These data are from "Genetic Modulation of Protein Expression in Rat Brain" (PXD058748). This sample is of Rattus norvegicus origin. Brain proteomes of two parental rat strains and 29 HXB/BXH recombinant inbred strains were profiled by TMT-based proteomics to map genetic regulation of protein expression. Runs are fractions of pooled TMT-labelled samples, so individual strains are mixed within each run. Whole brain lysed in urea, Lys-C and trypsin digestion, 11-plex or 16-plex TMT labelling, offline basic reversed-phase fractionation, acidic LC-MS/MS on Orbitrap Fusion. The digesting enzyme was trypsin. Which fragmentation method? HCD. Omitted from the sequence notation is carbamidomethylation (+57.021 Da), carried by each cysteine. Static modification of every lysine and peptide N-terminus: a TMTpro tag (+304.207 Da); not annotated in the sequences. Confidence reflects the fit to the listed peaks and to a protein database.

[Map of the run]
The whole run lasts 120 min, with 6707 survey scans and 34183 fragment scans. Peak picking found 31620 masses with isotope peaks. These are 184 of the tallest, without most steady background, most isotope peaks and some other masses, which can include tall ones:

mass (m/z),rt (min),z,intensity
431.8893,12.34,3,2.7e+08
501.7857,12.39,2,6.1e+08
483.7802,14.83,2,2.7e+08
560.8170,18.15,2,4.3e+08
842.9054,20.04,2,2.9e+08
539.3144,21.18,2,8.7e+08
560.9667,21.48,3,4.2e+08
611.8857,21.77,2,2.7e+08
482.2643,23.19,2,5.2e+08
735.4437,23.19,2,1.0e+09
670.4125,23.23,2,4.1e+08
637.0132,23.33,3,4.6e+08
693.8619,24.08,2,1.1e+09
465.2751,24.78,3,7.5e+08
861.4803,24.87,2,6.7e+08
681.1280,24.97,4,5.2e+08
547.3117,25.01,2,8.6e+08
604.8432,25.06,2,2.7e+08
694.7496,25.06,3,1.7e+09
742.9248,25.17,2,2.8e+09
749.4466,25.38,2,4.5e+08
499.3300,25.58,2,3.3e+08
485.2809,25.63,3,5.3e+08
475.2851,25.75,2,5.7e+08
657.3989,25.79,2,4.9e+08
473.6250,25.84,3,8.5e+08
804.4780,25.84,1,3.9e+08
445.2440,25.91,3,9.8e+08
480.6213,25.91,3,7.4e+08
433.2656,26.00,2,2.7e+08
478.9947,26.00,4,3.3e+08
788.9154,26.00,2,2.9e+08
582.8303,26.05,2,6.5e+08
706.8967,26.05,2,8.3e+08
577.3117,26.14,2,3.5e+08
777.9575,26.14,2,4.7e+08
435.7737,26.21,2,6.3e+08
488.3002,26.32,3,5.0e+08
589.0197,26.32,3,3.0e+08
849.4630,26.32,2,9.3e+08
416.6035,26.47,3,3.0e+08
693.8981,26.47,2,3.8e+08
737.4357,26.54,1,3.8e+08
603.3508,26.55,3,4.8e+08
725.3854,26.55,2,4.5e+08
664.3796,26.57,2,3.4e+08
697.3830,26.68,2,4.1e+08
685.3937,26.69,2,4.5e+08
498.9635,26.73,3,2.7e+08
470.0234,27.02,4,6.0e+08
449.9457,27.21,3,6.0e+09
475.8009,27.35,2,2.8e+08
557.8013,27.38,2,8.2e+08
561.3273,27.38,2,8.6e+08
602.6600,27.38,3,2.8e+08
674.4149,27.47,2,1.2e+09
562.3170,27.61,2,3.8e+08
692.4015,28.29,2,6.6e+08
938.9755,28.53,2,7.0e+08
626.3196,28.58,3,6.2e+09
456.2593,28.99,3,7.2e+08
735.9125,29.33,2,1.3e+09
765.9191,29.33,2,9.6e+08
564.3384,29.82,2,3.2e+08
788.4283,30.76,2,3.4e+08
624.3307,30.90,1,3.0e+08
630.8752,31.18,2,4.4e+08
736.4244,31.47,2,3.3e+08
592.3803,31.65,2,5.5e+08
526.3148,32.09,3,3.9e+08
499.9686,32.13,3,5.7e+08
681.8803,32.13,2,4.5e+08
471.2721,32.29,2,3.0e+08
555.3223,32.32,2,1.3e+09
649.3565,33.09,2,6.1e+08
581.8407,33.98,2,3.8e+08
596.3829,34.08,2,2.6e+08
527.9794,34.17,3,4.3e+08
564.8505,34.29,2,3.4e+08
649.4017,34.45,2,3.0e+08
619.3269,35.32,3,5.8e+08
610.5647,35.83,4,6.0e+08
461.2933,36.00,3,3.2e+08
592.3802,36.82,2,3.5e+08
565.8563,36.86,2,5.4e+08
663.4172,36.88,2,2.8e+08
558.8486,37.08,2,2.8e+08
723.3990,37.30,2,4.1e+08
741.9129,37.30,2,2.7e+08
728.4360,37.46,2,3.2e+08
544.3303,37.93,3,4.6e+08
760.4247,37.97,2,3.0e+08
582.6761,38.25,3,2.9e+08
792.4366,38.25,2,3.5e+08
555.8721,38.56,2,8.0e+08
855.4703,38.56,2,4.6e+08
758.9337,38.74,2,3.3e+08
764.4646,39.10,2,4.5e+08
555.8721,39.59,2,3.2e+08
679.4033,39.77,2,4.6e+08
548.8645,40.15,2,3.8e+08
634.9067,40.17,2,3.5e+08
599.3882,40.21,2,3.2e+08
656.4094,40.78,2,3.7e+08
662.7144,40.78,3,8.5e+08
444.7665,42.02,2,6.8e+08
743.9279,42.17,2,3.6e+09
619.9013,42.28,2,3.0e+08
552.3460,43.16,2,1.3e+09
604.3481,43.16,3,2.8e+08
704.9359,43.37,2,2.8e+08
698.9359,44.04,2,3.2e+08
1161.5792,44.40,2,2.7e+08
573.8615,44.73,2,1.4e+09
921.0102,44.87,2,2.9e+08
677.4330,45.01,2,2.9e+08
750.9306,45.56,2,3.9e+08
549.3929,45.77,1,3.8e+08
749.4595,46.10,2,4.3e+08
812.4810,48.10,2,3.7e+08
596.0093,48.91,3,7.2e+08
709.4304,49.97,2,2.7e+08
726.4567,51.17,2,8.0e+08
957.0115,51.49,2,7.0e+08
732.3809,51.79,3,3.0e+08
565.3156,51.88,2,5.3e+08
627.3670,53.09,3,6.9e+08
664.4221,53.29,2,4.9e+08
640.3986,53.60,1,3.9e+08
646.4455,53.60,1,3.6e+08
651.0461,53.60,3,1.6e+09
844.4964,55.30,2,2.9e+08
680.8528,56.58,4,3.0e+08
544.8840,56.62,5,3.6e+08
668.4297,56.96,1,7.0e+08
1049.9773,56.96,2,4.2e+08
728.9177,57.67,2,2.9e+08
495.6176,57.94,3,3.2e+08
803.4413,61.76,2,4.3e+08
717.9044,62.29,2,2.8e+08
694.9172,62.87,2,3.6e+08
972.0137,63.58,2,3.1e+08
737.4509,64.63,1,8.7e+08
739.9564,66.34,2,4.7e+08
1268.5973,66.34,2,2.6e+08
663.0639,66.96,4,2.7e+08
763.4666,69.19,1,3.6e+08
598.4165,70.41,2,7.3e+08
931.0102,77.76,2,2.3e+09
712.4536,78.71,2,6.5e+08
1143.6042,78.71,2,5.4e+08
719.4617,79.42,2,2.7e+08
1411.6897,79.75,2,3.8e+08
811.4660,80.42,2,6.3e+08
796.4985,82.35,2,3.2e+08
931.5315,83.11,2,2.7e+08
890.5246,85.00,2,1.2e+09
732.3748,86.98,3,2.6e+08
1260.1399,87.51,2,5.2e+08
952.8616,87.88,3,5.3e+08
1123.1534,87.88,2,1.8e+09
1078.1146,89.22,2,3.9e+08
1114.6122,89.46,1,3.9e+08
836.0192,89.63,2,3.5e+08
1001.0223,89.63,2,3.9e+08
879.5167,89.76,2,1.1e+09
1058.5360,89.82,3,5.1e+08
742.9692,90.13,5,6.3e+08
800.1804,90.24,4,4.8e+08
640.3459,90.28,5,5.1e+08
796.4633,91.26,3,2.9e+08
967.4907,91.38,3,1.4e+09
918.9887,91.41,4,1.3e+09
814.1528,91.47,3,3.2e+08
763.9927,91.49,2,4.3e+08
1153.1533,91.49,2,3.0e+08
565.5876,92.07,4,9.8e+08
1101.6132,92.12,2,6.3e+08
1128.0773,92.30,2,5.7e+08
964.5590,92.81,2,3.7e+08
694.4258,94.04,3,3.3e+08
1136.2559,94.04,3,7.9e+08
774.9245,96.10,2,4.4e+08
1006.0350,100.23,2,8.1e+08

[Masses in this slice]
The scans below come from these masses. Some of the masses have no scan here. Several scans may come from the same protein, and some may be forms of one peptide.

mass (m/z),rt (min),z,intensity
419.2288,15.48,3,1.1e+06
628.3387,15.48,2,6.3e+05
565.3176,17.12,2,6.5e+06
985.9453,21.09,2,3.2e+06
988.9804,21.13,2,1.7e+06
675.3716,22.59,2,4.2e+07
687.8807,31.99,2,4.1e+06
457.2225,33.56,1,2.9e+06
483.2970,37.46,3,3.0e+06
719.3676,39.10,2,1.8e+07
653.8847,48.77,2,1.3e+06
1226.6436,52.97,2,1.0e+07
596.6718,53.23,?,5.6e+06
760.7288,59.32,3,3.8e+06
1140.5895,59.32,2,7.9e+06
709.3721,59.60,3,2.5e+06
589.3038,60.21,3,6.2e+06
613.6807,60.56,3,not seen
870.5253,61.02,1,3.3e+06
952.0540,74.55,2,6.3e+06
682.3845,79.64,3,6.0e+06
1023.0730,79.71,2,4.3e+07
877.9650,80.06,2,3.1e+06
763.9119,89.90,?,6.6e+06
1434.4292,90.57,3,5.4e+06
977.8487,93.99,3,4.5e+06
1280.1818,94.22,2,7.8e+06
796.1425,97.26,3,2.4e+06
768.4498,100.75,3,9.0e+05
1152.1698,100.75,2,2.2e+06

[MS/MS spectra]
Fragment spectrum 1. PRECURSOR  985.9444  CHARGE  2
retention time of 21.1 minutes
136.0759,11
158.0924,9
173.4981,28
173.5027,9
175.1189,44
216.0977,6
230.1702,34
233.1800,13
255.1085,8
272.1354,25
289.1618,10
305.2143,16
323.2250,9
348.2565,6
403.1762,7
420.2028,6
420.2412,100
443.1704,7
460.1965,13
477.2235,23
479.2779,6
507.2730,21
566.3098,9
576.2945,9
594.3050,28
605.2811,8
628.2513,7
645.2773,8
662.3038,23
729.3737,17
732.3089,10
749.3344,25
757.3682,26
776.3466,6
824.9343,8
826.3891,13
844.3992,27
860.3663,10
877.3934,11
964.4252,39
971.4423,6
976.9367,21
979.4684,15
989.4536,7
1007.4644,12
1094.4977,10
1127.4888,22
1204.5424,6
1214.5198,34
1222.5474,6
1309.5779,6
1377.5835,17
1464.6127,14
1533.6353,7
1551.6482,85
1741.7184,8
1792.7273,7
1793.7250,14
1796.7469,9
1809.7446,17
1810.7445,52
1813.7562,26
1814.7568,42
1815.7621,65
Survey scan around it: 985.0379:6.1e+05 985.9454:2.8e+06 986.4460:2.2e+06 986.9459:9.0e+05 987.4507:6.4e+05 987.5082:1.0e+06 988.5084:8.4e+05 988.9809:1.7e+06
Interpretation: DSSYSYSQSGQGMNR
Probability correct: 99%
Fragment assignments: imm Y (136.0759) | y1-NH3 (158.0924) | y1 (175.1189) | internal-SQ (216.0977) | y2-NH3 (272.1354) | y2 (289.1618) | intact tag (305.2143) | y3-NH3 (403.1762) | y3 (420.2028) | b1 (420.2412) | y4-NH3 (460.1965) | y4 (477.2235) | a2 (479.2779) | b2 (507.2730) | a3 (566.3098) | b3-H2O (576.2945) | b3 (594.3050) | y5 (605.2811) | y6-NH3 (645.2773) | y6 (662.3038) | a4 (729.3737) | y7-NH3 (732.3089) | y7 (749.3344) | b4 (757.3682) | b5-H2O (826.3891) | b5 (844.3992) | y8-NH3 (860.3663) | y8 (877.3934) | y9 (964.4252) | parent-H2O^2 (976.9367) | a6 (979.4684) | b6-H2O (989.4536) | b6 (1007.4644) | b7 (1094.4977) | y10 (1127.4888) | b8-H2O (1204.5424) | y11 (1214.5198) | b8 (1222.5474) | b9 (1309.5779) | y12 (1377.5835) | y13 (1464.6127) | y14-H2O (1533.6353) | y14 (1551.6482)

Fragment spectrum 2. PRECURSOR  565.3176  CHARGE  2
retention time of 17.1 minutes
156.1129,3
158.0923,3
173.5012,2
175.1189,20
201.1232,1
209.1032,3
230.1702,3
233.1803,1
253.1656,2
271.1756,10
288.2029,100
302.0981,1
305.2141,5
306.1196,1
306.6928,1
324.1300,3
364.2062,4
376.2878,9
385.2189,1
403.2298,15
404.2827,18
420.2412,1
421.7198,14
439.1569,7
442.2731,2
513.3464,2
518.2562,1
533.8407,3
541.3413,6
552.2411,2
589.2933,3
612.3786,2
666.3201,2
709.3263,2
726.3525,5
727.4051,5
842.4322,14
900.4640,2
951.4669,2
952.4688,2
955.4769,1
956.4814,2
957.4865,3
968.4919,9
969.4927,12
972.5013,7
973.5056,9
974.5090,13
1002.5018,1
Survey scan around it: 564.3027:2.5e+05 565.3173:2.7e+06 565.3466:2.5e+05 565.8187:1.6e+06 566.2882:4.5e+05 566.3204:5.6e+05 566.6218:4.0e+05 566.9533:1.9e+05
Interpretation: VHEGDLR
Probability correct: 85%
Fragment assignments: y1-NH3 (158.0923) | y1 (175.1189) | y2-NH3 (271.1756) | y2 (288.2029) | internal-EGD (302.0981) | intact tag (305.2141) | internal-HEG-H2O (306.1196) | internal-HEG (324.1300) | b4^2 (364.2062) | a1 (376.2878) | y3-H2O (385.2189) | y3 (403.2298) | b1 (404.2827) | b5^2 (421.7198) | internal-HEGD (439.1569) | a2 (513.3464) | b2 (541.3413) | y5 (589.2933) | y6-NH3 (709.3263) | y6 (726.3525) | b4 (727.4051) | b5 (842.4322)

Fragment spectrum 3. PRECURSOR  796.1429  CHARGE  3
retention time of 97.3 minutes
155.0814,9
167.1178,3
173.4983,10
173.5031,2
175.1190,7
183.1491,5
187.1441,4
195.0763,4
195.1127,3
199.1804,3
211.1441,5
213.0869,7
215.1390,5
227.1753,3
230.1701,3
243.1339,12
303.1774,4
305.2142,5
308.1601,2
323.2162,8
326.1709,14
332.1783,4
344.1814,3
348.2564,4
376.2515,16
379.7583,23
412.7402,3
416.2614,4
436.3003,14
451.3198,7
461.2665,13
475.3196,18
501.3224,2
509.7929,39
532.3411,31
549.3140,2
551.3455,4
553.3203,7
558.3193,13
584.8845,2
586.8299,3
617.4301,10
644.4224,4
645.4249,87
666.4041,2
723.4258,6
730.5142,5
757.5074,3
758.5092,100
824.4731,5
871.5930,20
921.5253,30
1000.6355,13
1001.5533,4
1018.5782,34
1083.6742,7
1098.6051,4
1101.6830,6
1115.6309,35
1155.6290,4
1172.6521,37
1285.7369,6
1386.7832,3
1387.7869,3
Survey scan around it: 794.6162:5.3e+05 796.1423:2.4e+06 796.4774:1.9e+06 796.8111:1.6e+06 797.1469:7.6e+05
Interpretation: AVGLLLETLGPPPTGLHLQR
Probability correct: 99%
Fragment assignments: internal-GP (155.0814) | internal-PP-CO (167.1178) | y1 (175.1190) | internal-TL-CO (187.1441) | internal-PP (195.1127) | internal-LL-CO (199.1804) | internal-TL (215.1390) | internal-LL (227.1753) | internal-LE (243.1339) | y2 (303.1774) | intact tag (305.2142) | internal-LET-H2O (326.1709) | internal-LET (344.1814) | a1 (348.2564) | b1 (376.2515) | y7^2 (412.7402) | y3 (416.2614) | y8^2 (461.2665) | b2 (475.3196) | y9^2 (509.7929) | b3 (532.3411) | y10-H2O^2 (549.3140) | y4 (553.3203) | y10^2 (558.3193) | y11^2 (586.8299) | a4 (617.4301) | b4 (645.4249) | y5 (666.4041) | y6 (723.4258) | a5 (730.5142) | b5 (758.5092) | y7 (824.4731) | b6 (871.5930) | y8 (921.5253) | b7 (1000.6355) | y9-NH3 (1001.5533) | y9 (1018.5782) | b8-H2O (1083.6742) | y10-NH3 (1098.6051) | b8 (1101.6830) | y10 (1115.6309) | y11-NH3 (1155.6290) | y11 (1172.6521) | y12 (1285.7369) | y13 (1386.7832) | y13 iso1 (1387.7869)

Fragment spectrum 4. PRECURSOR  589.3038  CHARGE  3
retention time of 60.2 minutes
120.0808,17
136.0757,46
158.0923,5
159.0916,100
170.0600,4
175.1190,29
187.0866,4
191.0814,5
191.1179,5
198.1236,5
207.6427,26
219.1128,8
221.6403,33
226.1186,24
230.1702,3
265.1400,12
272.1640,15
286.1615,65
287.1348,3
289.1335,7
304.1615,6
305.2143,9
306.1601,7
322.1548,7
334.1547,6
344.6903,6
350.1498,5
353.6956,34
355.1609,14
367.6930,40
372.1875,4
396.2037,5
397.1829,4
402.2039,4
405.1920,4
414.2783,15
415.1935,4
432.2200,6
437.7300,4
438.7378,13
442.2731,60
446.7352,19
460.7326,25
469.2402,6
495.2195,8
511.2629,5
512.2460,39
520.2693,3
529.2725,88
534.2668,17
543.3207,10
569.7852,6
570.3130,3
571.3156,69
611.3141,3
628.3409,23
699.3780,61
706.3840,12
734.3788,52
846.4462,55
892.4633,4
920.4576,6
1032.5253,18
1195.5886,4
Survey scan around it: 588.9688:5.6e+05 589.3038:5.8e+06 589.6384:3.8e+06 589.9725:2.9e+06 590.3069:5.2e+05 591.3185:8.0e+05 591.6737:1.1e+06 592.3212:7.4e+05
Interpretation: HEYWFAVPQER
Probability correct: 99%
Fragment assignments: imm F (120.0808) | imm Y (136.0757) | y1-NH3 (158.0923) | imm W (159.0916) | y1 (175.1190) | internal-FA-CO (191.1179) | internal-PQ-CO (198.1236) | internal-FA (219.1128) | b1^2 (221.6403) | internal-PQ (226.1186) | y4^2 (265.1400) | b2^2 (286.1615) | y2-NH3 (287.1348) | y2 (304.1615) | intact tag (305.2143) | y5-NH3^2 (306.1601) | internal-YW-CO (322.1548) | internal-WF (334.1547) | internal-YW (350.1498) | internal-PQE (355.1609) | b3^2 (367.6930) | internal-WFA (405.1920) | a1 (414.2783) | y3-NH3 (415.1935) | y3 (432.2200) | b1 (442.2731) | b4^2 (460.7326) | y4-H2O (511.2629) | y4-NH3 (512.2460) | y4 (529.2725) | b5^2 (534.2668) | a2 (543.3207) | b6^2 (569.7852) | b2 (571.3156) | y5-NH3 (611.3141) | y5 (628.3409) | y6 (699.3780) | a3 (706.3840) | b3 (734.3788) | y7 (846.4462) | a4 (892.4633) | b4 (920.4576) | y8 (1032.5253) | y9 (1195.5886)

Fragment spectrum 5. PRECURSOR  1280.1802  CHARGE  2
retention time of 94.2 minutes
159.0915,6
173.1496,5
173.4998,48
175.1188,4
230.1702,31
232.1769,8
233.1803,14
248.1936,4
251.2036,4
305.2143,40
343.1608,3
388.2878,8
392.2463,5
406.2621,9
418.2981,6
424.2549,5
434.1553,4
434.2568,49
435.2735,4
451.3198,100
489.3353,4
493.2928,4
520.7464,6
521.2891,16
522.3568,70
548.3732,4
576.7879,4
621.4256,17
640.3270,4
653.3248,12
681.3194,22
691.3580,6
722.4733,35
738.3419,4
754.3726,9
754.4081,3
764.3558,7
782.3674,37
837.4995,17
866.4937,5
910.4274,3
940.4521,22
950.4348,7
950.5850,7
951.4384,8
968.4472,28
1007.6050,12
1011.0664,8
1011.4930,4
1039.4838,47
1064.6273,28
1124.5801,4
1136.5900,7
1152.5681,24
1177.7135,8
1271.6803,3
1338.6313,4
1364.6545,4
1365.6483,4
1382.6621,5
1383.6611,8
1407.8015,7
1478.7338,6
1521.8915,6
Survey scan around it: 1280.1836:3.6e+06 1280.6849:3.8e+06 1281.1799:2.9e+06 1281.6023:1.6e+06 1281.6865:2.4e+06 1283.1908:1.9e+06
Interpretation: ESCTWALETLGGLDTVAK
Probability correct: 99%
Fragment assignments: imm W (159.0915) | intact tag (305.2143) | internal-GGLD (343.1608) | a1 (406.2621) | b1 (434.2568) | y1 (451.3198) | a2 (493.2928) | b2 (521.2891) | y2 (522.3568) | y3 (621.4256) | a3 (653.3248) | b3 (681.3194) | y4 (722.4733) | a4 (754.3726) | b4-H2O (764.3558) | b4 (782.3674) | y5 (837.4995) | a5 (940.4521) | b5-H2O (950.4348) | y6 (950.5850) | b5 (968.4472) | y7 (1007.6050) | a6 (1011.4930) | b6 (1039.4838) | y8 (1064.6273) | a7 (1124.5801) | b7 (1152.5681) | y9 (1177.7135) | parent-NH3^2 (1271.6803) | b9-H2O (1364.6545) | b9-H2O iso1 (1365.6483) | b9 (1382.6621) | b9 iso1 (1383.6611) | y11 (1407.8015)

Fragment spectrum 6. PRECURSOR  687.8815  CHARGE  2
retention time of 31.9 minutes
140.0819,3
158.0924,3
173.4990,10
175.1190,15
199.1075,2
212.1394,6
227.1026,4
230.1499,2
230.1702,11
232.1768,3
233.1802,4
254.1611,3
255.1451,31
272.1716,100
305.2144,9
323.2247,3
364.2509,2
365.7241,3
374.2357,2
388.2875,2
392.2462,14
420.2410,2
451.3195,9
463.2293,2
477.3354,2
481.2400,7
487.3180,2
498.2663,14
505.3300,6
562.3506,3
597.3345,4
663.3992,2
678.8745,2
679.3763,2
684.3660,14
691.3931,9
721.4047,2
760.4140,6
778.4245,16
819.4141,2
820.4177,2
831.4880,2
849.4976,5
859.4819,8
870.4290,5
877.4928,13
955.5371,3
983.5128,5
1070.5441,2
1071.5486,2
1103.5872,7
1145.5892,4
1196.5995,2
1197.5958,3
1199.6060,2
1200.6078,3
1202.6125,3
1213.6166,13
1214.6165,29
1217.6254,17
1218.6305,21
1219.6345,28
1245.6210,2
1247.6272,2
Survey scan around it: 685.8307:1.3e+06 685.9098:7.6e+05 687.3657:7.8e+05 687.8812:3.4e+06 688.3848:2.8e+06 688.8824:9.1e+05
Interpretation: SIGESVPEPR
Probability correct: 99%
Fragment assignments: y1-NH3 (158.0924) | y1 (175.1190) | internal-PE-CO (199.1075) | internal-PE (227.1026) | y2-H2O (254.1611) | y2-NH3 (255.1451) | y2 (272.1716) | intact tag (305.2144) | a1 (364.2509) | b1 (392.2462) | a2 (477.3354) | y4-NH3 (481.2400) | b2-H2O (487.3180) | y4 (498.2663) | b2 (505.3300) | b3 (562.3506) | y5 (597.3345) | a4 (663.3992) | parent-H2O^2 (678.8745) | parent-H2O^2 iso1 (679.3763) | y6 (684.3660) | b4 (691.3931) | b5-H2O (760.4140) | b5 (778.4245) | a6 (849.4976) | b6-H2O (859.4819) | y8 (870.4290) | b6 (877.4928) | y9 (983.5128) | b8 (1103.5872)

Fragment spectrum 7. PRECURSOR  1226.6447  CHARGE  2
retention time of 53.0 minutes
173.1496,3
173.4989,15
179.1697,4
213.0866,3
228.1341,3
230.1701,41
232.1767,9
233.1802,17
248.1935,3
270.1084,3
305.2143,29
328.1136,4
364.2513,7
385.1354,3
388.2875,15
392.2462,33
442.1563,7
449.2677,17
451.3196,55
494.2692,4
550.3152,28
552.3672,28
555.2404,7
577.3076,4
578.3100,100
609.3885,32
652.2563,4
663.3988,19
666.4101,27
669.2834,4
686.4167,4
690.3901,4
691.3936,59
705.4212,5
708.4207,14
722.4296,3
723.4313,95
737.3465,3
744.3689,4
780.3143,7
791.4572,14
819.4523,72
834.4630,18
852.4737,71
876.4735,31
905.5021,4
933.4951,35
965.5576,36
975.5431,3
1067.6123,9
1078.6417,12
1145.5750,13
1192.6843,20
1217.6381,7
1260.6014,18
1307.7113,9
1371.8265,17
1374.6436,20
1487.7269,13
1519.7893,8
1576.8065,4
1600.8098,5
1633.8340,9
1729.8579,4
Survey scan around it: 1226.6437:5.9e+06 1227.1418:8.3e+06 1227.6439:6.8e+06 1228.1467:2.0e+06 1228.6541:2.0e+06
Interpretation: SGELQGGPDDNLIEGGGTK
Probability correct: 99%
Fragment assignments: internal-PD (213.0866) | internal-NL (228.1341) | internal-GPD (270.1084) | intact tag (305.2143) | internal-PDD (328.1136) | a1 (364.2513) | internal-GPDD (385.1354) | b1 (392.2462) | internal-PDDN (442.1563) | b2 (449.2677) | y1 (451.3196) | a3 (550.3152) | y2 (552.3672) | internal-PDDNL (555.2404) | b3 (578.3100) | y3 (609.3885) | a4 (663.3988) | y4 (666.4101) | b4 (691.3936) | y5-H2O (705.4212) | y5 (723.4313) | a5 (791.4572) | b5 (819.4523) | y6-H2O (834.4630) | y6 (852.4737) | b6 (876.4735) | a7 (905.5021) | b7 (933.4951) | y7 (965.5576) | y8 (1078.6417) | b9 (1145.5750) | y9 (1192.6843) | parent-H2O^2 (1217.6381) | b10 (1260.6014) | y10 (1307.7113) | b11 (1374.6436) | b12 (1487.7269) | y12 (1519.7893) | y13 (1576.8065) | b13 (1600.8098) | y14 (1633.8340) | b14 (1729.8579)

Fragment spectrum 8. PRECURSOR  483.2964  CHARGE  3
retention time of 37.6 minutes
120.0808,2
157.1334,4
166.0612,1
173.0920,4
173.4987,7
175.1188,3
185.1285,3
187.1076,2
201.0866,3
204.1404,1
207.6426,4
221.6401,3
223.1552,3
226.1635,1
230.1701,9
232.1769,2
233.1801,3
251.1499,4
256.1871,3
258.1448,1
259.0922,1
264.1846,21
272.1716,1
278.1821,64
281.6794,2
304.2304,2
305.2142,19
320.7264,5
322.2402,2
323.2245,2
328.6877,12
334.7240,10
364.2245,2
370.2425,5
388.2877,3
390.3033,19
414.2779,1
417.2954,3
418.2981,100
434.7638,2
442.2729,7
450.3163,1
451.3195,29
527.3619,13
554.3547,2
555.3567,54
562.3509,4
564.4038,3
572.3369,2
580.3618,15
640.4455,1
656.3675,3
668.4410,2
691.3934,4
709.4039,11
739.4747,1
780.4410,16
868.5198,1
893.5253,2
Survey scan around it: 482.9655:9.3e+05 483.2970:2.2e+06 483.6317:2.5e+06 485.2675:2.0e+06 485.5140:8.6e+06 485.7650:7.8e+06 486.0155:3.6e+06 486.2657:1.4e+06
Interpretation: HLLAEEK
Probability correct: 99%
Fragment assignments: internal-LA-CO (157.1334) | internal-AE-CO (173.0920) | internal-LA (185.1285) | internal-AE (201.0866) | b1^2 (221.6401) | y1^2 (226.1635) | internal-EE (259.0922) | b2^2 (278.1821) | y2-H2O^2 (281.6794) | intact tag (305.2142) | b3^2 (334.7240) | b4^2 (370.2425) | a1 (414.2779) | b5^2 (434.7638) | b1 (442.2729) | y1 (451.3195) | a2 (527.3619) | b2 (555.3567) | y2-H2O (562.3509) | y2 (580.3618) | a3 (640.4455) | b3 (668.4410) | y3-H2O (691.3934) | y3 (709.4039) | b4 (739.4747) | y4 (780.4410) | b5 (868.5198) | y5 (893.5253)

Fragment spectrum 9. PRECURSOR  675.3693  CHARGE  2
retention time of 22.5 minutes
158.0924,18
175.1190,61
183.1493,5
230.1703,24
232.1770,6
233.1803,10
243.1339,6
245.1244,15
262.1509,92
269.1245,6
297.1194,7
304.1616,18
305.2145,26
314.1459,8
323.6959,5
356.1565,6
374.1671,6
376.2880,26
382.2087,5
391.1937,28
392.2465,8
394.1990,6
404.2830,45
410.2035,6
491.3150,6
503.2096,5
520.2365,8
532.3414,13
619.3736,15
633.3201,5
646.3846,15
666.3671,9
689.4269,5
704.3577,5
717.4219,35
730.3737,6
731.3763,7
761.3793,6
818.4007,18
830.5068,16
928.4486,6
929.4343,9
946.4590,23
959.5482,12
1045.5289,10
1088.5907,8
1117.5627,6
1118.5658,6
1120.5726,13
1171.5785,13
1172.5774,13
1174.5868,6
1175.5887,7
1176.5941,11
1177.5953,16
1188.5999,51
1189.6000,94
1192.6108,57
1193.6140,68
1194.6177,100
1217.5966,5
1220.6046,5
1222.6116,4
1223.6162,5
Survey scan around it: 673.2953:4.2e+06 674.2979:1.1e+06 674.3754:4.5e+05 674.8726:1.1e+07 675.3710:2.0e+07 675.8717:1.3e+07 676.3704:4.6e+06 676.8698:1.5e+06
Interpretation: VQGGALEESR
Probability correct: 99%
Fragment assignments: y1-NH3 (158.0924) | y1 (175.1190) | internal-LE (243.1339) | y2-NH3 (245.1244) | y2 (262.1509) | intact tag (305.2145) | internal-QGGA (314.1459) | y3-NH3 (374.1671) | a1 (376.2880) | y3 (391.1937) | b1 (404.2830) | y4-NH3 (503.2096) | y4 (520.2365) | b2 (532.3414) | y5 (633.3201) | b4 (646.3846) | parent-H2O^2 (666.3671) | a5 (689.4269) | y6 (704.3577) | b5 (717.4219) | y7 (761.3793) | y8 (818.4007) | b6 (830.5068) | y9-H2O (928.4486) | y9-NH3 (929.4343) | y9 (946.4590) | b7 (959.5482) | b8 (1088.5907)

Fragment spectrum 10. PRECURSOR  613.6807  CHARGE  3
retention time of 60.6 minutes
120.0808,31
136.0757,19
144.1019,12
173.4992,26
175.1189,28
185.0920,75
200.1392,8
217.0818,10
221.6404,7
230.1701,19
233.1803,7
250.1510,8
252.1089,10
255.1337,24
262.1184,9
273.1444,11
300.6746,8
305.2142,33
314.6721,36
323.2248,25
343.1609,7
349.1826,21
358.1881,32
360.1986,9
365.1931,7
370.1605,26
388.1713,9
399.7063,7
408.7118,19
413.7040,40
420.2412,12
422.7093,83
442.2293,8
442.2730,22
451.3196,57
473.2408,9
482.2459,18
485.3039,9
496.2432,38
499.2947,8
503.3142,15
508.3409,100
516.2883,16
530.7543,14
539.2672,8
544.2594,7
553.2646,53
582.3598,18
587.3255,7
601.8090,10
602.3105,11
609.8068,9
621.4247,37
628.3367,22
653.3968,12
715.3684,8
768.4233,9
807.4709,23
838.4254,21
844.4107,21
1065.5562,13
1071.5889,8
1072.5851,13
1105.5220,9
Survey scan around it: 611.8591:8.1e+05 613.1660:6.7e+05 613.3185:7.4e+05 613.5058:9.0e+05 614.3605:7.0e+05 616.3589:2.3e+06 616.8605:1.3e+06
Interpretation: HGESEFNLLGK
Probability correct: 99%
Fragment assignments: imm F (120.0808) | internal-ES (217.0818) | b1^2 (221.6404) | b2^2 (250.1510) | internal-FN (262.1184) | intact tag (305.2142) | b3^2 (314.6721) | b4-H2O^2 (349.1826) | b4^2 (358.1881) | b5-H2O^2 (413.7040) | b5^2 (422.7093) | b1 (442.2730) | y1 (451.3196) | b6^2 (496.2432) | b2 (499.2947) | y2 (508.3409) | b7-H2O^2 (544.2594) | b7^2 (553.2646) | b8^2 (609.8068) | y3 (621.4247) | b3 (628.3367) | b4 (715.3684) | b5 (844.4107) | b7 (1105.5220)

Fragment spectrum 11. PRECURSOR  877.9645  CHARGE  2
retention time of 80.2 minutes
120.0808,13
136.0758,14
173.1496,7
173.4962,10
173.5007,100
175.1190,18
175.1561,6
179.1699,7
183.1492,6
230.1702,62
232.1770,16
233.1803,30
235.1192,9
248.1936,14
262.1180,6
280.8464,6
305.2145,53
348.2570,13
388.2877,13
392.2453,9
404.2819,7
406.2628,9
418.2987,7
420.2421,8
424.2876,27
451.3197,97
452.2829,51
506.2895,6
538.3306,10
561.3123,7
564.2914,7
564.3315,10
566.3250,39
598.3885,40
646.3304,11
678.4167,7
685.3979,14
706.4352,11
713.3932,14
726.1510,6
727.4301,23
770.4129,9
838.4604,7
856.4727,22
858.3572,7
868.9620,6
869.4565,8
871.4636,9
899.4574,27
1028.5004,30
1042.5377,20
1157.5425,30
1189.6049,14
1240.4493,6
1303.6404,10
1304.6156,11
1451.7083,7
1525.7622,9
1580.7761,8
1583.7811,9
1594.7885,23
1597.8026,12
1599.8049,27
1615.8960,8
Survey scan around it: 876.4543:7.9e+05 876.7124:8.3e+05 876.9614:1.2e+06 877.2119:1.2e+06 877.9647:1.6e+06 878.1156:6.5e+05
Interpretation: FNFGEEEFK
Probability correct: 99%
Fragment assignments: imm F (120.0808) | internal-NF (262.1180) | intact tag (305.2145) | a1 (424.2876) | y1 (451.3197) | b1 (452.2829) | a2 (538.3306) | b2 (566.3250) | y2 (598.3885) | a3 (685.3979) | b3 (713.3932) | y3 (727.4301) | b4 (770.4129) | y4-H2O (838.4604) | y4 (856.4727) | parent-H2O^2 (868.9620) | parent-NH3^2 (869.4565) | a5 (871.4636) | b5 (899.4574) | b6 (1028.5004) | y6 (1042.5377) | b7 (1157.5425) | y7 (1189.6049) | y8 (1303.6404) | b8 (1304.6156)

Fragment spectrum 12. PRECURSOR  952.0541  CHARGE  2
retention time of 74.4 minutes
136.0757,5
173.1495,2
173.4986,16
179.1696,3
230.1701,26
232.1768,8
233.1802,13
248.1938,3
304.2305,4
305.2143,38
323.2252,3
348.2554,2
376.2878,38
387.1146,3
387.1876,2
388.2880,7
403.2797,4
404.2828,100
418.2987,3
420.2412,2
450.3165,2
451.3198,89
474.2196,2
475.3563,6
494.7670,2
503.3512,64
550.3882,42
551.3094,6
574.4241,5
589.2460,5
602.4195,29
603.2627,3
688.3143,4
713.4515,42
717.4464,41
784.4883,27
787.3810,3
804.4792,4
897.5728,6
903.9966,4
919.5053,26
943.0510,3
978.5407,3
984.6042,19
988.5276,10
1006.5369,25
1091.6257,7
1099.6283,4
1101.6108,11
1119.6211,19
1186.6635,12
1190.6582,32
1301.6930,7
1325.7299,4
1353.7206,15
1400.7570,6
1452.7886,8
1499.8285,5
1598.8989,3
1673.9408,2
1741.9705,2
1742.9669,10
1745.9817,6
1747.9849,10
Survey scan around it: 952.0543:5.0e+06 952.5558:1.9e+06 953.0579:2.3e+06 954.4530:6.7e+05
Interpretation: VVVDSDSLAYVK
Probability correct: 99%
Fragment assignments: imm Y (136.0757) | intact tag (305.2143) | a1 (376.2878) | internal-DSLA (387.1876) | b1 (404.2828) | y1 (451.3198) | a2 (475.3563) | b2 (503.3512) | y2 (550.3882) | a3 (574.4241) | b3 (602.4195) | y3 (713.4515) | b4 (717.4464) | y4 (784.4883) | b5 (804.4792) | y5 (897.5728) | b6 (919.5053) | parent-H2O^2 (943.0510) | a7 (978.5407) | y6 (984.6042) | b7-H2O (988.5276) | b7 (1006.5369) | a8 (1091.6257) | y7 (1099.6283) | b8-H2O (1101.6108) | b8 (1119.6211) | y8 (1186.6635) | b9 (1190.6582) | y9 (1301.6930) | a10 (1325.7299) | b10 (1353.7206) | y10 (1400.7570) | b11 (1452.7886) | y11 (1499.8285)

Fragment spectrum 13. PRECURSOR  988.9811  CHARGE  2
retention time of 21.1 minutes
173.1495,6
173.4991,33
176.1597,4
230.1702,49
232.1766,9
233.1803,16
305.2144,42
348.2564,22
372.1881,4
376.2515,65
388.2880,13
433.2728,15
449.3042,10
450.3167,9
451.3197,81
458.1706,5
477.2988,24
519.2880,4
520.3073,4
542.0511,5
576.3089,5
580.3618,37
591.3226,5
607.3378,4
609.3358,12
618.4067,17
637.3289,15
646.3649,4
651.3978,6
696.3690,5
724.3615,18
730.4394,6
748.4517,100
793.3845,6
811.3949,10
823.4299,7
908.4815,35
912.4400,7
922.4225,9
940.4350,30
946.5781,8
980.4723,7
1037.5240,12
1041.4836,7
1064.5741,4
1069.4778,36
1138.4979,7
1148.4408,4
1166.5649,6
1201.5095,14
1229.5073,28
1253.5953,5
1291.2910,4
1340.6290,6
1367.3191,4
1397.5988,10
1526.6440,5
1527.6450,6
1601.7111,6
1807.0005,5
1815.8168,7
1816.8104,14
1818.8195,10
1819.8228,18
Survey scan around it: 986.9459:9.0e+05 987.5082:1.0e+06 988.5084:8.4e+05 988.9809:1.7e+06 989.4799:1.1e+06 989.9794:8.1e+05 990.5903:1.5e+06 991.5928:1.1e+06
Interpretation: ATCSSEECPAEK
Probability correct: 99%
Fragment assignments: intact tag (305.2144) | a1 (348.2564) | b1 (376.2515) | a2 (449.3042) | y1 (451.3197) | internal-ECPA (458.1706) | b2 (477.2988) | y2 (580.3618) | a3 (609.3358) | b3 (637.3289) | y3 (651.3978) | a4 (696.3690) | b4 (724.3615) | y4-H2O (730.4394) | y4 (748.4517) | b5-H2O (793.3845) | b5 (811.3949) | y5 (908.4815) | a6 (912.4400) | b6-H2O (922.4225) | b6 (940.4350) | parent-NH3^2 (980.4723) | y6 (1037.5240) | a7 (1041.4836) | b7 (1069.4778) | y7 (1166.5649) | a8 (1201.5095) | b8 (1229.5073) | y8 (1253.5953) | y9 (1340.6290) | b10 (1397.5988) | b11 (1526.6440) | b11 iso1 (1527.6450) | y11 (1601.7111)

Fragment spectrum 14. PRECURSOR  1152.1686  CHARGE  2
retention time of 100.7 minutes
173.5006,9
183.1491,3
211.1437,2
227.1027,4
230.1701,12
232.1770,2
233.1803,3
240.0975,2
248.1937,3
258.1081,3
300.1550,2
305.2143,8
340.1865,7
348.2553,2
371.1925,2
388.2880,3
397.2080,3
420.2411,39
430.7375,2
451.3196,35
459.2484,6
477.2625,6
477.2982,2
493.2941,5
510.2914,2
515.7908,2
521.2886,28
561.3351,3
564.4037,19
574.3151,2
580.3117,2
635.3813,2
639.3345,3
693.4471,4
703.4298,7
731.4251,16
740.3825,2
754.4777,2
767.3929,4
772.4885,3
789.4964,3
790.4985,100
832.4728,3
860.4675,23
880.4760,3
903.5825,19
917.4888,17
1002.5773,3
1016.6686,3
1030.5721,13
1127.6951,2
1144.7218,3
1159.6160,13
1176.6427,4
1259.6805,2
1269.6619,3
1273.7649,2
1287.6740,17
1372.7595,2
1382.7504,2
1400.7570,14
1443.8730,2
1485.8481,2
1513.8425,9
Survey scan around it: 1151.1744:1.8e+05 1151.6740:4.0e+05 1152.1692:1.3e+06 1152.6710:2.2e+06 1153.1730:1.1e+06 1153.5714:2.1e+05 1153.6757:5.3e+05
Interpretation: DTPLEGLEQLLPELK
Probability correct: 99%
Fragment assignments: internal-PL-CO (183.1491) | internal-PL (211.1437) | internal-PE (227.1027) | internal-EQ-H2O (240.0975) | internal-EQ (258.1081) | internal-LEG (300.1550) | intact tag (305.2143) | internal-PLE (340.1865) | internal-LEQ (371.1925) | internal-PLEG (397.2080) | b1 (420.2411) | y1 (451.3196) | a2 (493.2941) | internal-PLEGL (510.2914) | b2 (521.2886) | y2 (564.4037) | internal-PLEGLE (639.3345) | y3 (693.4471) | a4 (703.4298) | b4 (731.4251) | y4-H2O (772.4885) | y4 (790.4985) | a5 (832.4728) | b5 (860.4675) | y5 (903.5825) | b6 (917.4888) | a7 (1002.5773) | y6 (1016.6686) | b7 (1030.5721) | y7-NH3 (1127.6951) | y7 (1144.7218) | b8 (1159.6160) | a9 (1259.6805) | b9-H2O (1269.6619) | y8 (1273.7649) | b9 (1287.6740) | a10 (1372.7595) | b10-H2O (1382.7504) | b10 (1400.7570) | y10 (1443.8730) | a11 (1485.8481) | b11 (1513.8425)

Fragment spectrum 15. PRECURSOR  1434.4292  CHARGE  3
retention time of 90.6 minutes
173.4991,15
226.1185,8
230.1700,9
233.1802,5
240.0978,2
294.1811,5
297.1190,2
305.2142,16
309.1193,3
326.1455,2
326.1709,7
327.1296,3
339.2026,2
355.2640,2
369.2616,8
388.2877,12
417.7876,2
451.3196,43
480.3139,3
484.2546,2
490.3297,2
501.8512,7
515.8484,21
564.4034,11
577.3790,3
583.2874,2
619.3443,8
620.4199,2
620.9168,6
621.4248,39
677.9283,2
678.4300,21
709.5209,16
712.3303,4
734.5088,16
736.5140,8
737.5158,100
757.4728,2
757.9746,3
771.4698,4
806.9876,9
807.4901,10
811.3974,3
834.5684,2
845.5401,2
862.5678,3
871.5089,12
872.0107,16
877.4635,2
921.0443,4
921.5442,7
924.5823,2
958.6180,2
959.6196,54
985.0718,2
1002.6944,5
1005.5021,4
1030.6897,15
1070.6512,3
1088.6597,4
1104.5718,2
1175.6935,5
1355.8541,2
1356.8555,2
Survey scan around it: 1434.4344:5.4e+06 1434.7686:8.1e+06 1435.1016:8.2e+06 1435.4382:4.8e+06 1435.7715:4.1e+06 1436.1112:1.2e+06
Interpretation: KPPVPLDWAEVQSQGEEANADQQSEPQLGLK
Probability correct: 99%
Fragment assignments: internal-PQ (226.1185) | internal-PPV (294.1811) | intact tag (305.2142) | internal-PLD (326.1709) | internal-PQL (339.2026) | b1^2 (369.2616) | b2^2 (417.7876) | y1 (451.3196) | y6^2 (480.3139) | b4^2 (515.8484) | y2 (564.4034) | internal-PLDWA (583.2874) | internal-PPVPLD (619.3443) | b6^2 (620.9168) | y3 (621.4248) | b7^2 (678.4300) | a1 (709.5209) | internal-PLDWAE (712.3303) | y4 (734.5088) | b1 (737.5158) | b8^2 (771.4698) | b9^2 (806.9876) | b9^2 iso1 (807.4901) | b2 (834.5684) | y5-NH3 (845.5401) | y5 (862.5678) | b10^2 (871.5089) | b10^2 iso1 (872.0107) | b11^2 (921.0443) | b11^2 iso1 (921.5442) | y6 (959.6196) | b12^2 (985.0718) | a4 (1002.6944) | b4 (1030.6897) | y7-H2O (1070.6512) | y7 (1088.6597) | y8 (1175.6935) | b7 (1355.8541) | b7 iso1 (1356.8555)

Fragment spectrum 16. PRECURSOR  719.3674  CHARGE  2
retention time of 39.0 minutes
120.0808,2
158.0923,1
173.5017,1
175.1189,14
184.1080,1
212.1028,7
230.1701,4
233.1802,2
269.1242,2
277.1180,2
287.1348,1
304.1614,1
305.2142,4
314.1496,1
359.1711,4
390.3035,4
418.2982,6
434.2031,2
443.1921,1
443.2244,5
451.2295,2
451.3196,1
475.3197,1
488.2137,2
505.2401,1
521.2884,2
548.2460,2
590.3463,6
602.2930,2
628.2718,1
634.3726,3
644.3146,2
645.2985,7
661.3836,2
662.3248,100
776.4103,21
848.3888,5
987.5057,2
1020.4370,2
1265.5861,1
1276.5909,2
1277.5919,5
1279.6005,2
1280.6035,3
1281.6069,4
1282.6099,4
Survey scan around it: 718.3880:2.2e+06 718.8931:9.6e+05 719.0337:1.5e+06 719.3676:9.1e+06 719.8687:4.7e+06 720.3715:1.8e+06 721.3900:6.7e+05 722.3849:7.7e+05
Interpretation: LGDADPNFER
Probability correct: 99%
Fragment assignments: imm F (120.0808) | y1-NH3 (158.0923) | y1 (175.1189) | internal-PN-CO (184.1080) | internal-PN (212.1028) | internal-FE (277.1180) | y2-NH3 (287.1348) | y2 (304.1614) | intact tag (305.2142) | internal-PNF (359.1711) | a1 (390.3035) | b1 (418.2982) | y3-NH3 (434.2031) | y3 (451.2295) | b2 (475.3197) | internal-PNFE (488.2137) | y4-NH3 (548.2460) | b3 (590.3463) | y5-H2O (644.3146) | y5-NH3 (645.2985) | b4 (661.3836) | y5 (662.3248) | b5 (776.4103) | y7 (848.3888) | b7 (987.5057) | y9 (1020.4370)

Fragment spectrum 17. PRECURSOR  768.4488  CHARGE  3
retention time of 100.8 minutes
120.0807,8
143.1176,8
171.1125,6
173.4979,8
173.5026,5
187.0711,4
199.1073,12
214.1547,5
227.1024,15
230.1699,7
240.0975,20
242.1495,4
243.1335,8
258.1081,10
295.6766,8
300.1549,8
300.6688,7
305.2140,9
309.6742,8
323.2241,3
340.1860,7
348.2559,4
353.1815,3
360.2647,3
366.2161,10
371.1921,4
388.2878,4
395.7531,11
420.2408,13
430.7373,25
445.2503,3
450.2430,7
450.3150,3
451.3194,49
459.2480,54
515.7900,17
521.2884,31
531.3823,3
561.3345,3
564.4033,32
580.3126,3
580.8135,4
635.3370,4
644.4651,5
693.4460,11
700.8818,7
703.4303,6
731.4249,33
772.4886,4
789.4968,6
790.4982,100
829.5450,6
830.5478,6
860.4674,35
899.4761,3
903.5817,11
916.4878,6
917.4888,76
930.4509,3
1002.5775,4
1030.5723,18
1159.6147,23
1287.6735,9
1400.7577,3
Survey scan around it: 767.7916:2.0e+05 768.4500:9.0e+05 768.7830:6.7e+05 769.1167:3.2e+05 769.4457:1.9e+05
The same neutral mass as scan 14, at another charge and at about the same time. Shared peaks include scan 14's b8, b9, b10, y1, y2, y3, y4 and y5.
Interpretation: DTPLEGLEQLLPELK
Probability correct: 99%
Fragment assignments: internal-GL-CO (143.1176) | internal-GL (171.1125) | internal-EG (187.0711) | internal-TP (199.1073) | internal-QL-CO (214.1547) | internal-PE (227.1024) | internal-EQ-H2O (240.0975) | internal-QL (242.1495) | internal-LE (243.1335) | internal-EQ (258.1081) | internal-LEG (300.1549) | intact tag (305.2140) | internal-PLE (340.1860) | internal-LEQ-H2O (353.1815) | internal-LEQ (371.1921) | y4^2 (395.7531) | b1 (420.2408) | y1 (451.3194) | b2 (521.2884) | y2 (564.4033) | y3 (693.4460) | a4 (703.4303) | b4 (731.4249) | y4-H2O (772.4886) | y4 (790.4982) | b5 (860.4674) | b6-H2O (899.4761) | y5 (903.5817) | b6 (917.4888) | a7 (1002.5775) | b7 (1030.5723) | b8 (1159.6147) | b9 (1287.6735) | b10 (1400.7577)

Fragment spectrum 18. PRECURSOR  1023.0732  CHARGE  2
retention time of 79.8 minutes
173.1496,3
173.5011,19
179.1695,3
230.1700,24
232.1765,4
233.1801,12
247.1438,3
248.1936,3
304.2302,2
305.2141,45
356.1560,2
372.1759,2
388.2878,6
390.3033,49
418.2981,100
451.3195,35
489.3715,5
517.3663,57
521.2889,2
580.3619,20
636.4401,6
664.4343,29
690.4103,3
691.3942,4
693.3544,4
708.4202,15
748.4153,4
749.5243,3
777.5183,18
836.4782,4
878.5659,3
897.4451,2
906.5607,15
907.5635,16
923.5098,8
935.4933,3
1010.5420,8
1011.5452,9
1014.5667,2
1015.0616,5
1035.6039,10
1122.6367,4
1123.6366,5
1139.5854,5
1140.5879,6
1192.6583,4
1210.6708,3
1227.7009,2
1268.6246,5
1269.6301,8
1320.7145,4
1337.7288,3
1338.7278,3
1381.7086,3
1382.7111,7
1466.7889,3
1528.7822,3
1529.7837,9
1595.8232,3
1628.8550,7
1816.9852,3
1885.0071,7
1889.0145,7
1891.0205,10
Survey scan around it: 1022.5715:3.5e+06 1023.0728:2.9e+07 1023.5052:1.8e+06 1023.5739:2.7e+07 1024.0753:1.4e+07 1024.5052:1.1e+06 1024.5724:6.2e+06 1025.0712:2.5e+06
Interpretation: IVFLEESSQQEK
Probability correct: 99%
Fragment assignments: internal-VF (247.1438) | intact tag (305.2141) | internal-LEE (372.1759) | a1 (390.3033) | b1 (418.2981) | y1 (451.3195) | a2 (489.3715) | b2 (517.3663) | y2 (580.3619) | a3 (636.4401) | b3 (664.4343) | y3-H2O (690.4103) | y3-NH3 (691.3942) | y3 (708.4202) | a4 (749.5243) | b4 (777.5183) | y4 (836.4782) | a5 (878.5659) | b5 (906.5607) | b5 iso1 (907.5635) | y5 (923.5098) | y6 (1010.5420) | y6 iso1 (1011.5452) | parent-NH3^2 (1014.5667) | parent-NH3^2 iso1 (1015.0616) | b6 (1035.6039) | b7 (1122.6367) | b7 iso1 (1123.6366) | y7 (1139.5854) | y7 iso1 (1140.5879) | y8 (1268.6246) | b9 (1337.7288) | b9 iso1 (1338.7278) | y9 (1381.7086) | y10 (1528.7822)

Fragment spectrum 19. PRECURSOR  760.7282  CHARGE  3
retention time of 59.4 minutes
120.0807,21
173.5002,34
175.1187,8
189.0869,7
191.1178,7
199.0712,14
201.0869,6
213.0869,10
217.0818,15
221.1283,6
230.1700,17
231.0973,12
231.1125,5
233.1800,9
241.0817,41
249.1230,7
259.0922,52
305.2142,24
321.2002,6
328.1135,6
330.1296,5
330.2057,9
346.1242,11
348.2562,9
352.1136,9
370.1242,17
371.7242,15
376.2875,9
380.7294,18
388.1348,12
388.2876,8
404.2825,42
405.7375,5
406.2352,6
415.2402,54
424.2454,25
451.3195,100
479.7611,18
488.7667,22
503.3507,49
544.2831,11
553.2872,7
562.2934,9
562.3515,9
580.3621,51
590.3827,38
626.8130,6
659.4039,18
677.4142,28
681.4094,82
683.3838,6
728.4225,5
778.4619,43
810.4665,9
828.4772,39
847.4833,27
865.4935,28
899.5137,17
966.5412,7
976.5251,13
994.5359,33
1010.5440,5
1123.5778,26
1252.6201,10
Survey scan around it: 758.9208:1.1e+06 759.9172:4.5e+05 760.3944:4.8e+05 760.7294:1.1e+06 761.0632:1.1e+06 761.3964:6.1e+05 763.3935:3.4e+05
Interpretation: VVSSTSEEEEAFTEK
Probability correct: 99%
Fragment assignments: imm F (120.0807) | internal-ST (189.0869) | internal-SE-H2O (199.0712) | internal-EA (201.0869) | internal-TE-H2O (213.0869) | internal-SE (217.0818) | internal-FT-CO (221.1283) | internal-TE (231.0973) | internal-FT-H2O (231.1125) | internal-EE-H2O (241.0817) | internal-FT (249.1230) | internal-EE (259.0922) | intact tag (305.2142) | internal-SEE-H2O (328.1135) | internal-EEA (330.1296) | internal-SEE (346.1242) | internal-EEE-H2O (370.1242) | a1 (376.2875) | internal-EEE (388.1348) | b1 (404.2825) | y4-H2O^2 (405.7375) | y1 (451.3195) | b2 (503.3507) | y2-H2O (562.3515) | y2 (580.3621) | b3 (590.3827) | b4-H2O (659.4039) | b4 (677.4142) | y3 (681.4094) | b5 (778.4619) | y4-H2O (810.4665) | y4 (828.4772) | b6-H2O (847.4833) | b6 (865.4935) | y5 (899.5137) | a7 (966.5412) | b7-H2O (976.5251) | b7 (994.5359) | y6-H2O (1010.5440) | b8 (1123.5778) | b9 (1252.6201)

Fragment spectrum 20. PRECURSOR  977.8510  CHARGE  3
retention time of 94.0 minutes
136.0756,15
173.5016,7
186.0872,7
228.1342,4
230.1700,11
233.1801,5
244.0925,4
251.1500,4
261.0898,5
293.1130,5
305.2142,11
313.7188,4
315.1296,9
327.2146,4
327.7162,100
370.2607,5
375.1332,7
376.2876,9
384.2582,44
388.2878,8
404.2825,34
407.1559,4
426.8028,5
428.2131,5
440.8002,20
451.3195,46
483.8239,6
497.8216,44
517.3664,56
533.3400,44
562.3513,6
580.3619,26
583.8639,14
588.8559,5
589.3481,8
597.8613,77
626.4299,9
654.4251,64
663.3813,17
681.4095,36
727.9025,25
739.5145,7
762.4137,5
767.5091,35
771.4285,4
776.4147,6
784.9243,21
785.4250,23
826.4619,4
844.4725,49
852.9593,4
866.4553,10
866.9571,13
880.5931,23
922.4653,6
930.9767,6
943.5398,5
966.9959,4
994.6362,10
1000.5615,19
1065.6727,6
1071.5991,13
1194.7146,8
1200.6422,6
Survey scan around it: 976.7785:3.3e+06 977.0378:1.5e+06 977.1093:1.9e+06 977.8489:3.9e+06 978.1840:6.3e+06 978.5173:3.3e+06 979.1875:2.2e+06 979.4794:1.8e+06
Interpretation: VIHIINAEMENYEAGVYTEK
Probability correct: 99%
Fragment assignments: imm Y (136.0756) | internal-NA (186.0872) | internal-IN (228.1342) | internal-EN (244.0925) | internal-IH (251.1500) | internal-EM (261.0898) | internal-YE (293.1130) | intact tag (305.2142) | internal-NAE (315.1296) | b3^2 (327.7162) | internal-MEN (375.1332) | a1 (376.2876) | b4^2 (384.2582) | b1 (404.2825) | internal-ENY (407.1559) | internal-INAE (428.2131) | b5^2 (440.8002) | y1 (451.3195) | b6^2 (497.8216) | b2 (517.3664) | b7^2 (533.3400) | y2-H2O (562.3513) | y2 (580.3619) | b8-H2O^2 (588.8559) | b8-NH3^2 (589.3481) | b8^2 (597.8613) | a3 (626.4299) | b3 (654.4251) | b9^2 (663.3813) | y3 (681.4095) | b10^2 (727.9025) | a4 (739.5145) | b4 (767.5091) | b11-NH3^2 (776.4147) | b11^2 (784.9243) | b11^2 iso1 (785.4250) | y4-H2O (826.4619) | y4 (844.4725) | b12^2 (866.4553) | b12^2 iso1 (866.9571) | b5 (880.5931) | b13-NH3^2 (922.4653) | b13^2 (930.9767) | y5 (943.5398) | b6 (994.6362) | y6 (1000.5615) | b7 (1065.6727) | y7 (1071.5991) | b8 (1194.7146) | y8 (1200.6422)

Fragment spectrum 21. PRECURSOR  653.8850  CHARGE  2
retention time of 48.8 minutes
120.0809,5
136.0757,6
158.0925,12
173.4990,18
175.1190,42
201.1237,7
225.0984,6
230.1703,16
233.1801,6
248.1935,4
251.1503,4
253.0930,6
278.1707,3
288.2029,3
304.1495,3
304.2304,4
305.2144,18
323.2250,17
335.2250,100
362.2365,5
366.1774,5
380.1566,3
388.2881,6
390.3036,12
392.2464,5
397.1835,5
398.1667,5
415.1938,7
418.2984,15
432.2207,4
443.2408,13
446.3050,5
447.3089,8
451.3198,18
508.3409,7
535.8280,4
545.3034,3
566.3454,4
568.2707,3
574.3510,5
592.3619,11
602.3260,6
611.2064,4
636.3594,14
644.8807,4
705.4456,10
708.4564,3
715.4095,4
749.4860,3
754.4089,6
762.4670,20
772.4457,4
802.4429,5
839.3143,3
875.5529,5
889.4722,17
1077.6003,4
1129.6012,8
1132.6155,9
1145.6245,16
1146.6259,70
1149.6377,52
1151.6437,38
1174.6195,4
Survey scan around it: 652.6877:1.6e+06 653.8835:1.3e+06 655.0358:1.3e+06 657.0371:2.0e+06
Interpretation: LSSIGIQER
Probability correct: 99%
Fragment assignments: y1-NH3 (158.0925) | y1 (175.1190) | intact tag (305.2144) | a1 (390.3036) | y3-NH3 (415.1938) | b1 (418.2984) | y3 (432.2207) | y4 (545.3034) | b3-H2O (574.3510) | b3 (592.3619) | y5 (602.3260) | parent-H2O^2 (644.8807) | b4 (705.4456) | y6 (715.4095) | b5 (762.4670) | y7 (802.4429) | b6 (875.5529) | y8 (889.4722)

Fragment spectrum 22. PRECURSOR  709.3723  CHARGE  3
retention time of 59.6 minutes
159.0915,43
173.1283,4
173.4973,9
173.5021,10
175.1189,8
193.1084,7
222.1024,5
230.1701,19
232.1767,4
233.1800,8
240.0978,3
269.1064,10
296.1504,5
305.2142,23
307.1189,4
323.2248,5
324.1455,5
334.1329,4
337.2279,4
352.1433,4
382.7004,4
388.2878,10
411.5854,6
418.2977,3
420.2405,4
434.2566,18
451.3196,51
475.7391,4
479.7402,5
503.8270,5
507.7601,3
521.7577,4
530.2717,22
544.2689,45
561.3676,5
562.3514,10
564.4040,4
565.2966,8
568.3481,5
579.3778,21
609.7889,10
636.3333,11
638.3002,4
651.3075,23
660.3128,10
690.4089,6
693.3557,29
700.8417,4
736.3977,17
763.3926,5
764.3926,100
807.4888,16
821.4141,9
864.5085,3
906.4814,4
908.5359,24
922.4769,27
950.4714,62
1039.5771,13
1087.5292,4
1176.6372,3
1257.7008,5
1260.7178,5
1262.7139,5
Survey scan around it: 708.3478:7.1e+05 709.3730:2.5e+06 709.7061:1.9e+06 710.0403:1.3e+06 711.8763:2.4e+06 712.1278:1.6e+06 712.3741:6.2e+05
Interpretation: EMAGAWHMTVEQK
Probability correct: 99%
Fragment assignments: imm W (159.0915) | internal-HM (269.1064) | internal-WH-CO (296.1504) | intact tag (305.2142) | internal-WH (324.1455) | b1 (434.2566) | y1 (451.3196) | b7^2 (544.2689) | y2-H2O (561.3676) | y2-NH3 (562.3514) | b2 (565.2966) | y2 (579.3778) | b8^2 (609.7889) | b3 (636.3333) | b9-H2O^2 (651.3075) | b9^2 (660.3128) | y3-H2O (690.4089) | b4 (693.3557) | b10-H2O^2 (700.8417) | a5 (736.3977) | b5 (764.3926) | y4 (807.4888) | y5 (908.5359) | a6 (922.4769) | b6 (950.4714) | y6 (1039.5771) | b7 (1087.5292) | y7 (1176.6372)

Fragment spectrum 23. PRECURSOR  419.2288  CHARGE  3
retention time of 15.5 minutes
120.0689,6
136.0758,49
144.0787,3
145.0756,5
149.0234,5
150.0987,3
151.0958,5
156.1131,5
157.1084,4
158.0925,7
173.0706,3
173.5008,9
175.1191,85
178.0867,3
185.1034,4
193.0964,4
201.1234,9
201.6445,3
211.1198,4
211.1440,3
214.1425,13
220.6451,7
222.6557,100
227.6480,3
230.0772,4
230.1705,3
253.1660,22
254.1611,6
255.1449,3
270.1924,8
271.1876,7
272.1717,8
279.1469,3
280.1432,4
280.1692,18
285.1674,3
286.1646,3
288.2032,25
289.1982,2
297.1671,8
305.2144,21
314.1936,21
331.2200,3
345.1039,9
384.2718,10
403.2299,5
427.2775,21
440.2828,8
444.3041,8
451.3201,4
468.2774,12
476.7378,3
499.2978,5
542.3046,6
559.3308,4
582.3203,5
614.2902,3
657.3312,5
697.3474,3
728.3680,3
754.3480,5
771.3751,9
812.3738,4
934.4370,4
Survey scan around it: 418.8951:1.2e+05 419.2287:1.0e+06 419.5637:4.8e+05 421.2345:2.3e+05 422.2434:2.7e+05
Interpretation: YNDDIRR
Probability correct: 99%
Fragment assignments: imm Y (136.0758) | y1-H2O (157.1084) | y1-NH3 (158.0925) | y1 (175.1191) | y3-NH3^2 (214.1425) | y3^2 (222.6557) | internal-ND (230.0772) | internal-IR (270.1924) | y4^2 (280.1692) | intact tag (305.2144) | y2-NH3 (314.1936) | y2 (331.2200) | internal-NDD (345.1039) | y3-NH3 (427.2775) | a1 (440.2828) | y3 (444.3041) | b1 (468.2774) | y4-NH3 (542.3046) | y4 (559.3308) | b2 (582.3203) | y5-NH3 (657.3312) | b3 (697.3474) | y6-NH3 (771.3751) | b4 (812.3738)

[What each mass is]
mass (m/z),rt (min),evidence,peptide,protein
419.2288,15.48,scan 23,YNDDIRR,Fis1
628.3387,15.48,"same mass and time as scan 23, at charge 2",YNDDIRR,Fis1
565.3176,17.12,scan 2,VHEGDLR,Btbd8
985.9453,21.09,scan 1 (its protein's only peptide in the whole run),DSSYSYSQSGQGMNR,Bag4 (rests on one peptide)
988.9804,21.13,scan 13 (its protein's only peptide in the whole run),ATCSSEECPAEK,Lrp8 (rests on one peptide)
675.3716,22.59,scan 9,VQGGALEESR,Cct7
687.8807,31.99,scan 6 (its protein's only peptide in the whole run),SIGESVPEPR,Gmppb (rests on one peptide)
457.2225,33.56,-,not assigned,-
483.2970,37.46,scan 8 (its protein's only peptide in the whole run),HLLAEEK,Trim35 (rests on one peptide)
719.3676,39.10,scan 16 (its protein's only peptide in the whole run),LGDADPNFER,Sik3 (rests on one peptide)
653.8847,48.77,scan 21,LSSIGIQER,a variant or close relative of Dlgap4
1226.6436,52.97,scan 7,SGELQGGPDDNLIEGGGTK,Exoc4
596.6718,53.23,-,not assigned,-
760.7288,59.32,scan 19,VVSSTSEEEEAFTEK,Oxr1
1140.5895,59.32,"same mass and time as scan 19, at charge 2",VVSSTSEEEEAFTEK,Oxr1
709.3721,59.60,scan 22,EMAGAWHMTVEQK,Pi4ka
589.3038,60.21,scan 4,HEYWFAVPQER,Oxr1
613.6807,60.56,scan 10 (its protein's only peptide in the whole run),HGESEFNLLGK,Pfkfb2 (rests on one peptide)
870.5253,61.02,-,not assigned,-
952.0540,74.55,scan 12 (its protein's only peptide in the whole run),VVVDSDSLAYVK,Isca2 (rests on one peptide)
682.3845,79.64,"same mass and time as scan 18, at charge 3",IVFLEESSQQEK,Gda
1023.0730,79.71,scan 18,IVFLEESSQQEK,Gda
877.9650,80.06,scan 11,FNFGEEEFK,Ddx1
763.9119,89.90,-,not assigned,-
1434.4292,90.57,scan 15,KPPVPLDWAEVQSQGEEANADQQSEPQLGLK,Uba2
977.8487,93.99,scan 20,VIHIINAEMENYEAGVYTEK,Ctnna2
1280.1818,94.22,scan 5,ESCTWALETLGGLDTVAK,Arfgef3
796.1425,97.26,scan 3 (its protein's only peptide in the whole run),AVGLLLETLGPPPTGLHLQR,Dennd4b (rests on one peptide)
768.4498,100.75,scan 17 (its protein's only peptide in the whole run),DTPLEGLEQLLPELK,Tmem143 (rests on one peptide)
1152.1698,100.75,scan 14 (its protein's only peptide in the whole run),DTPLEGLEQLLPELK,Tmem143 (rests on one peptide)

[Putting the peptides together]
- Scans 4 and 19: 2 peptides of Oxidation resistance protein 1 (Oxr1, Q4V8B0). These scans cover residues 192-206 and 581-591 of its 839 residues.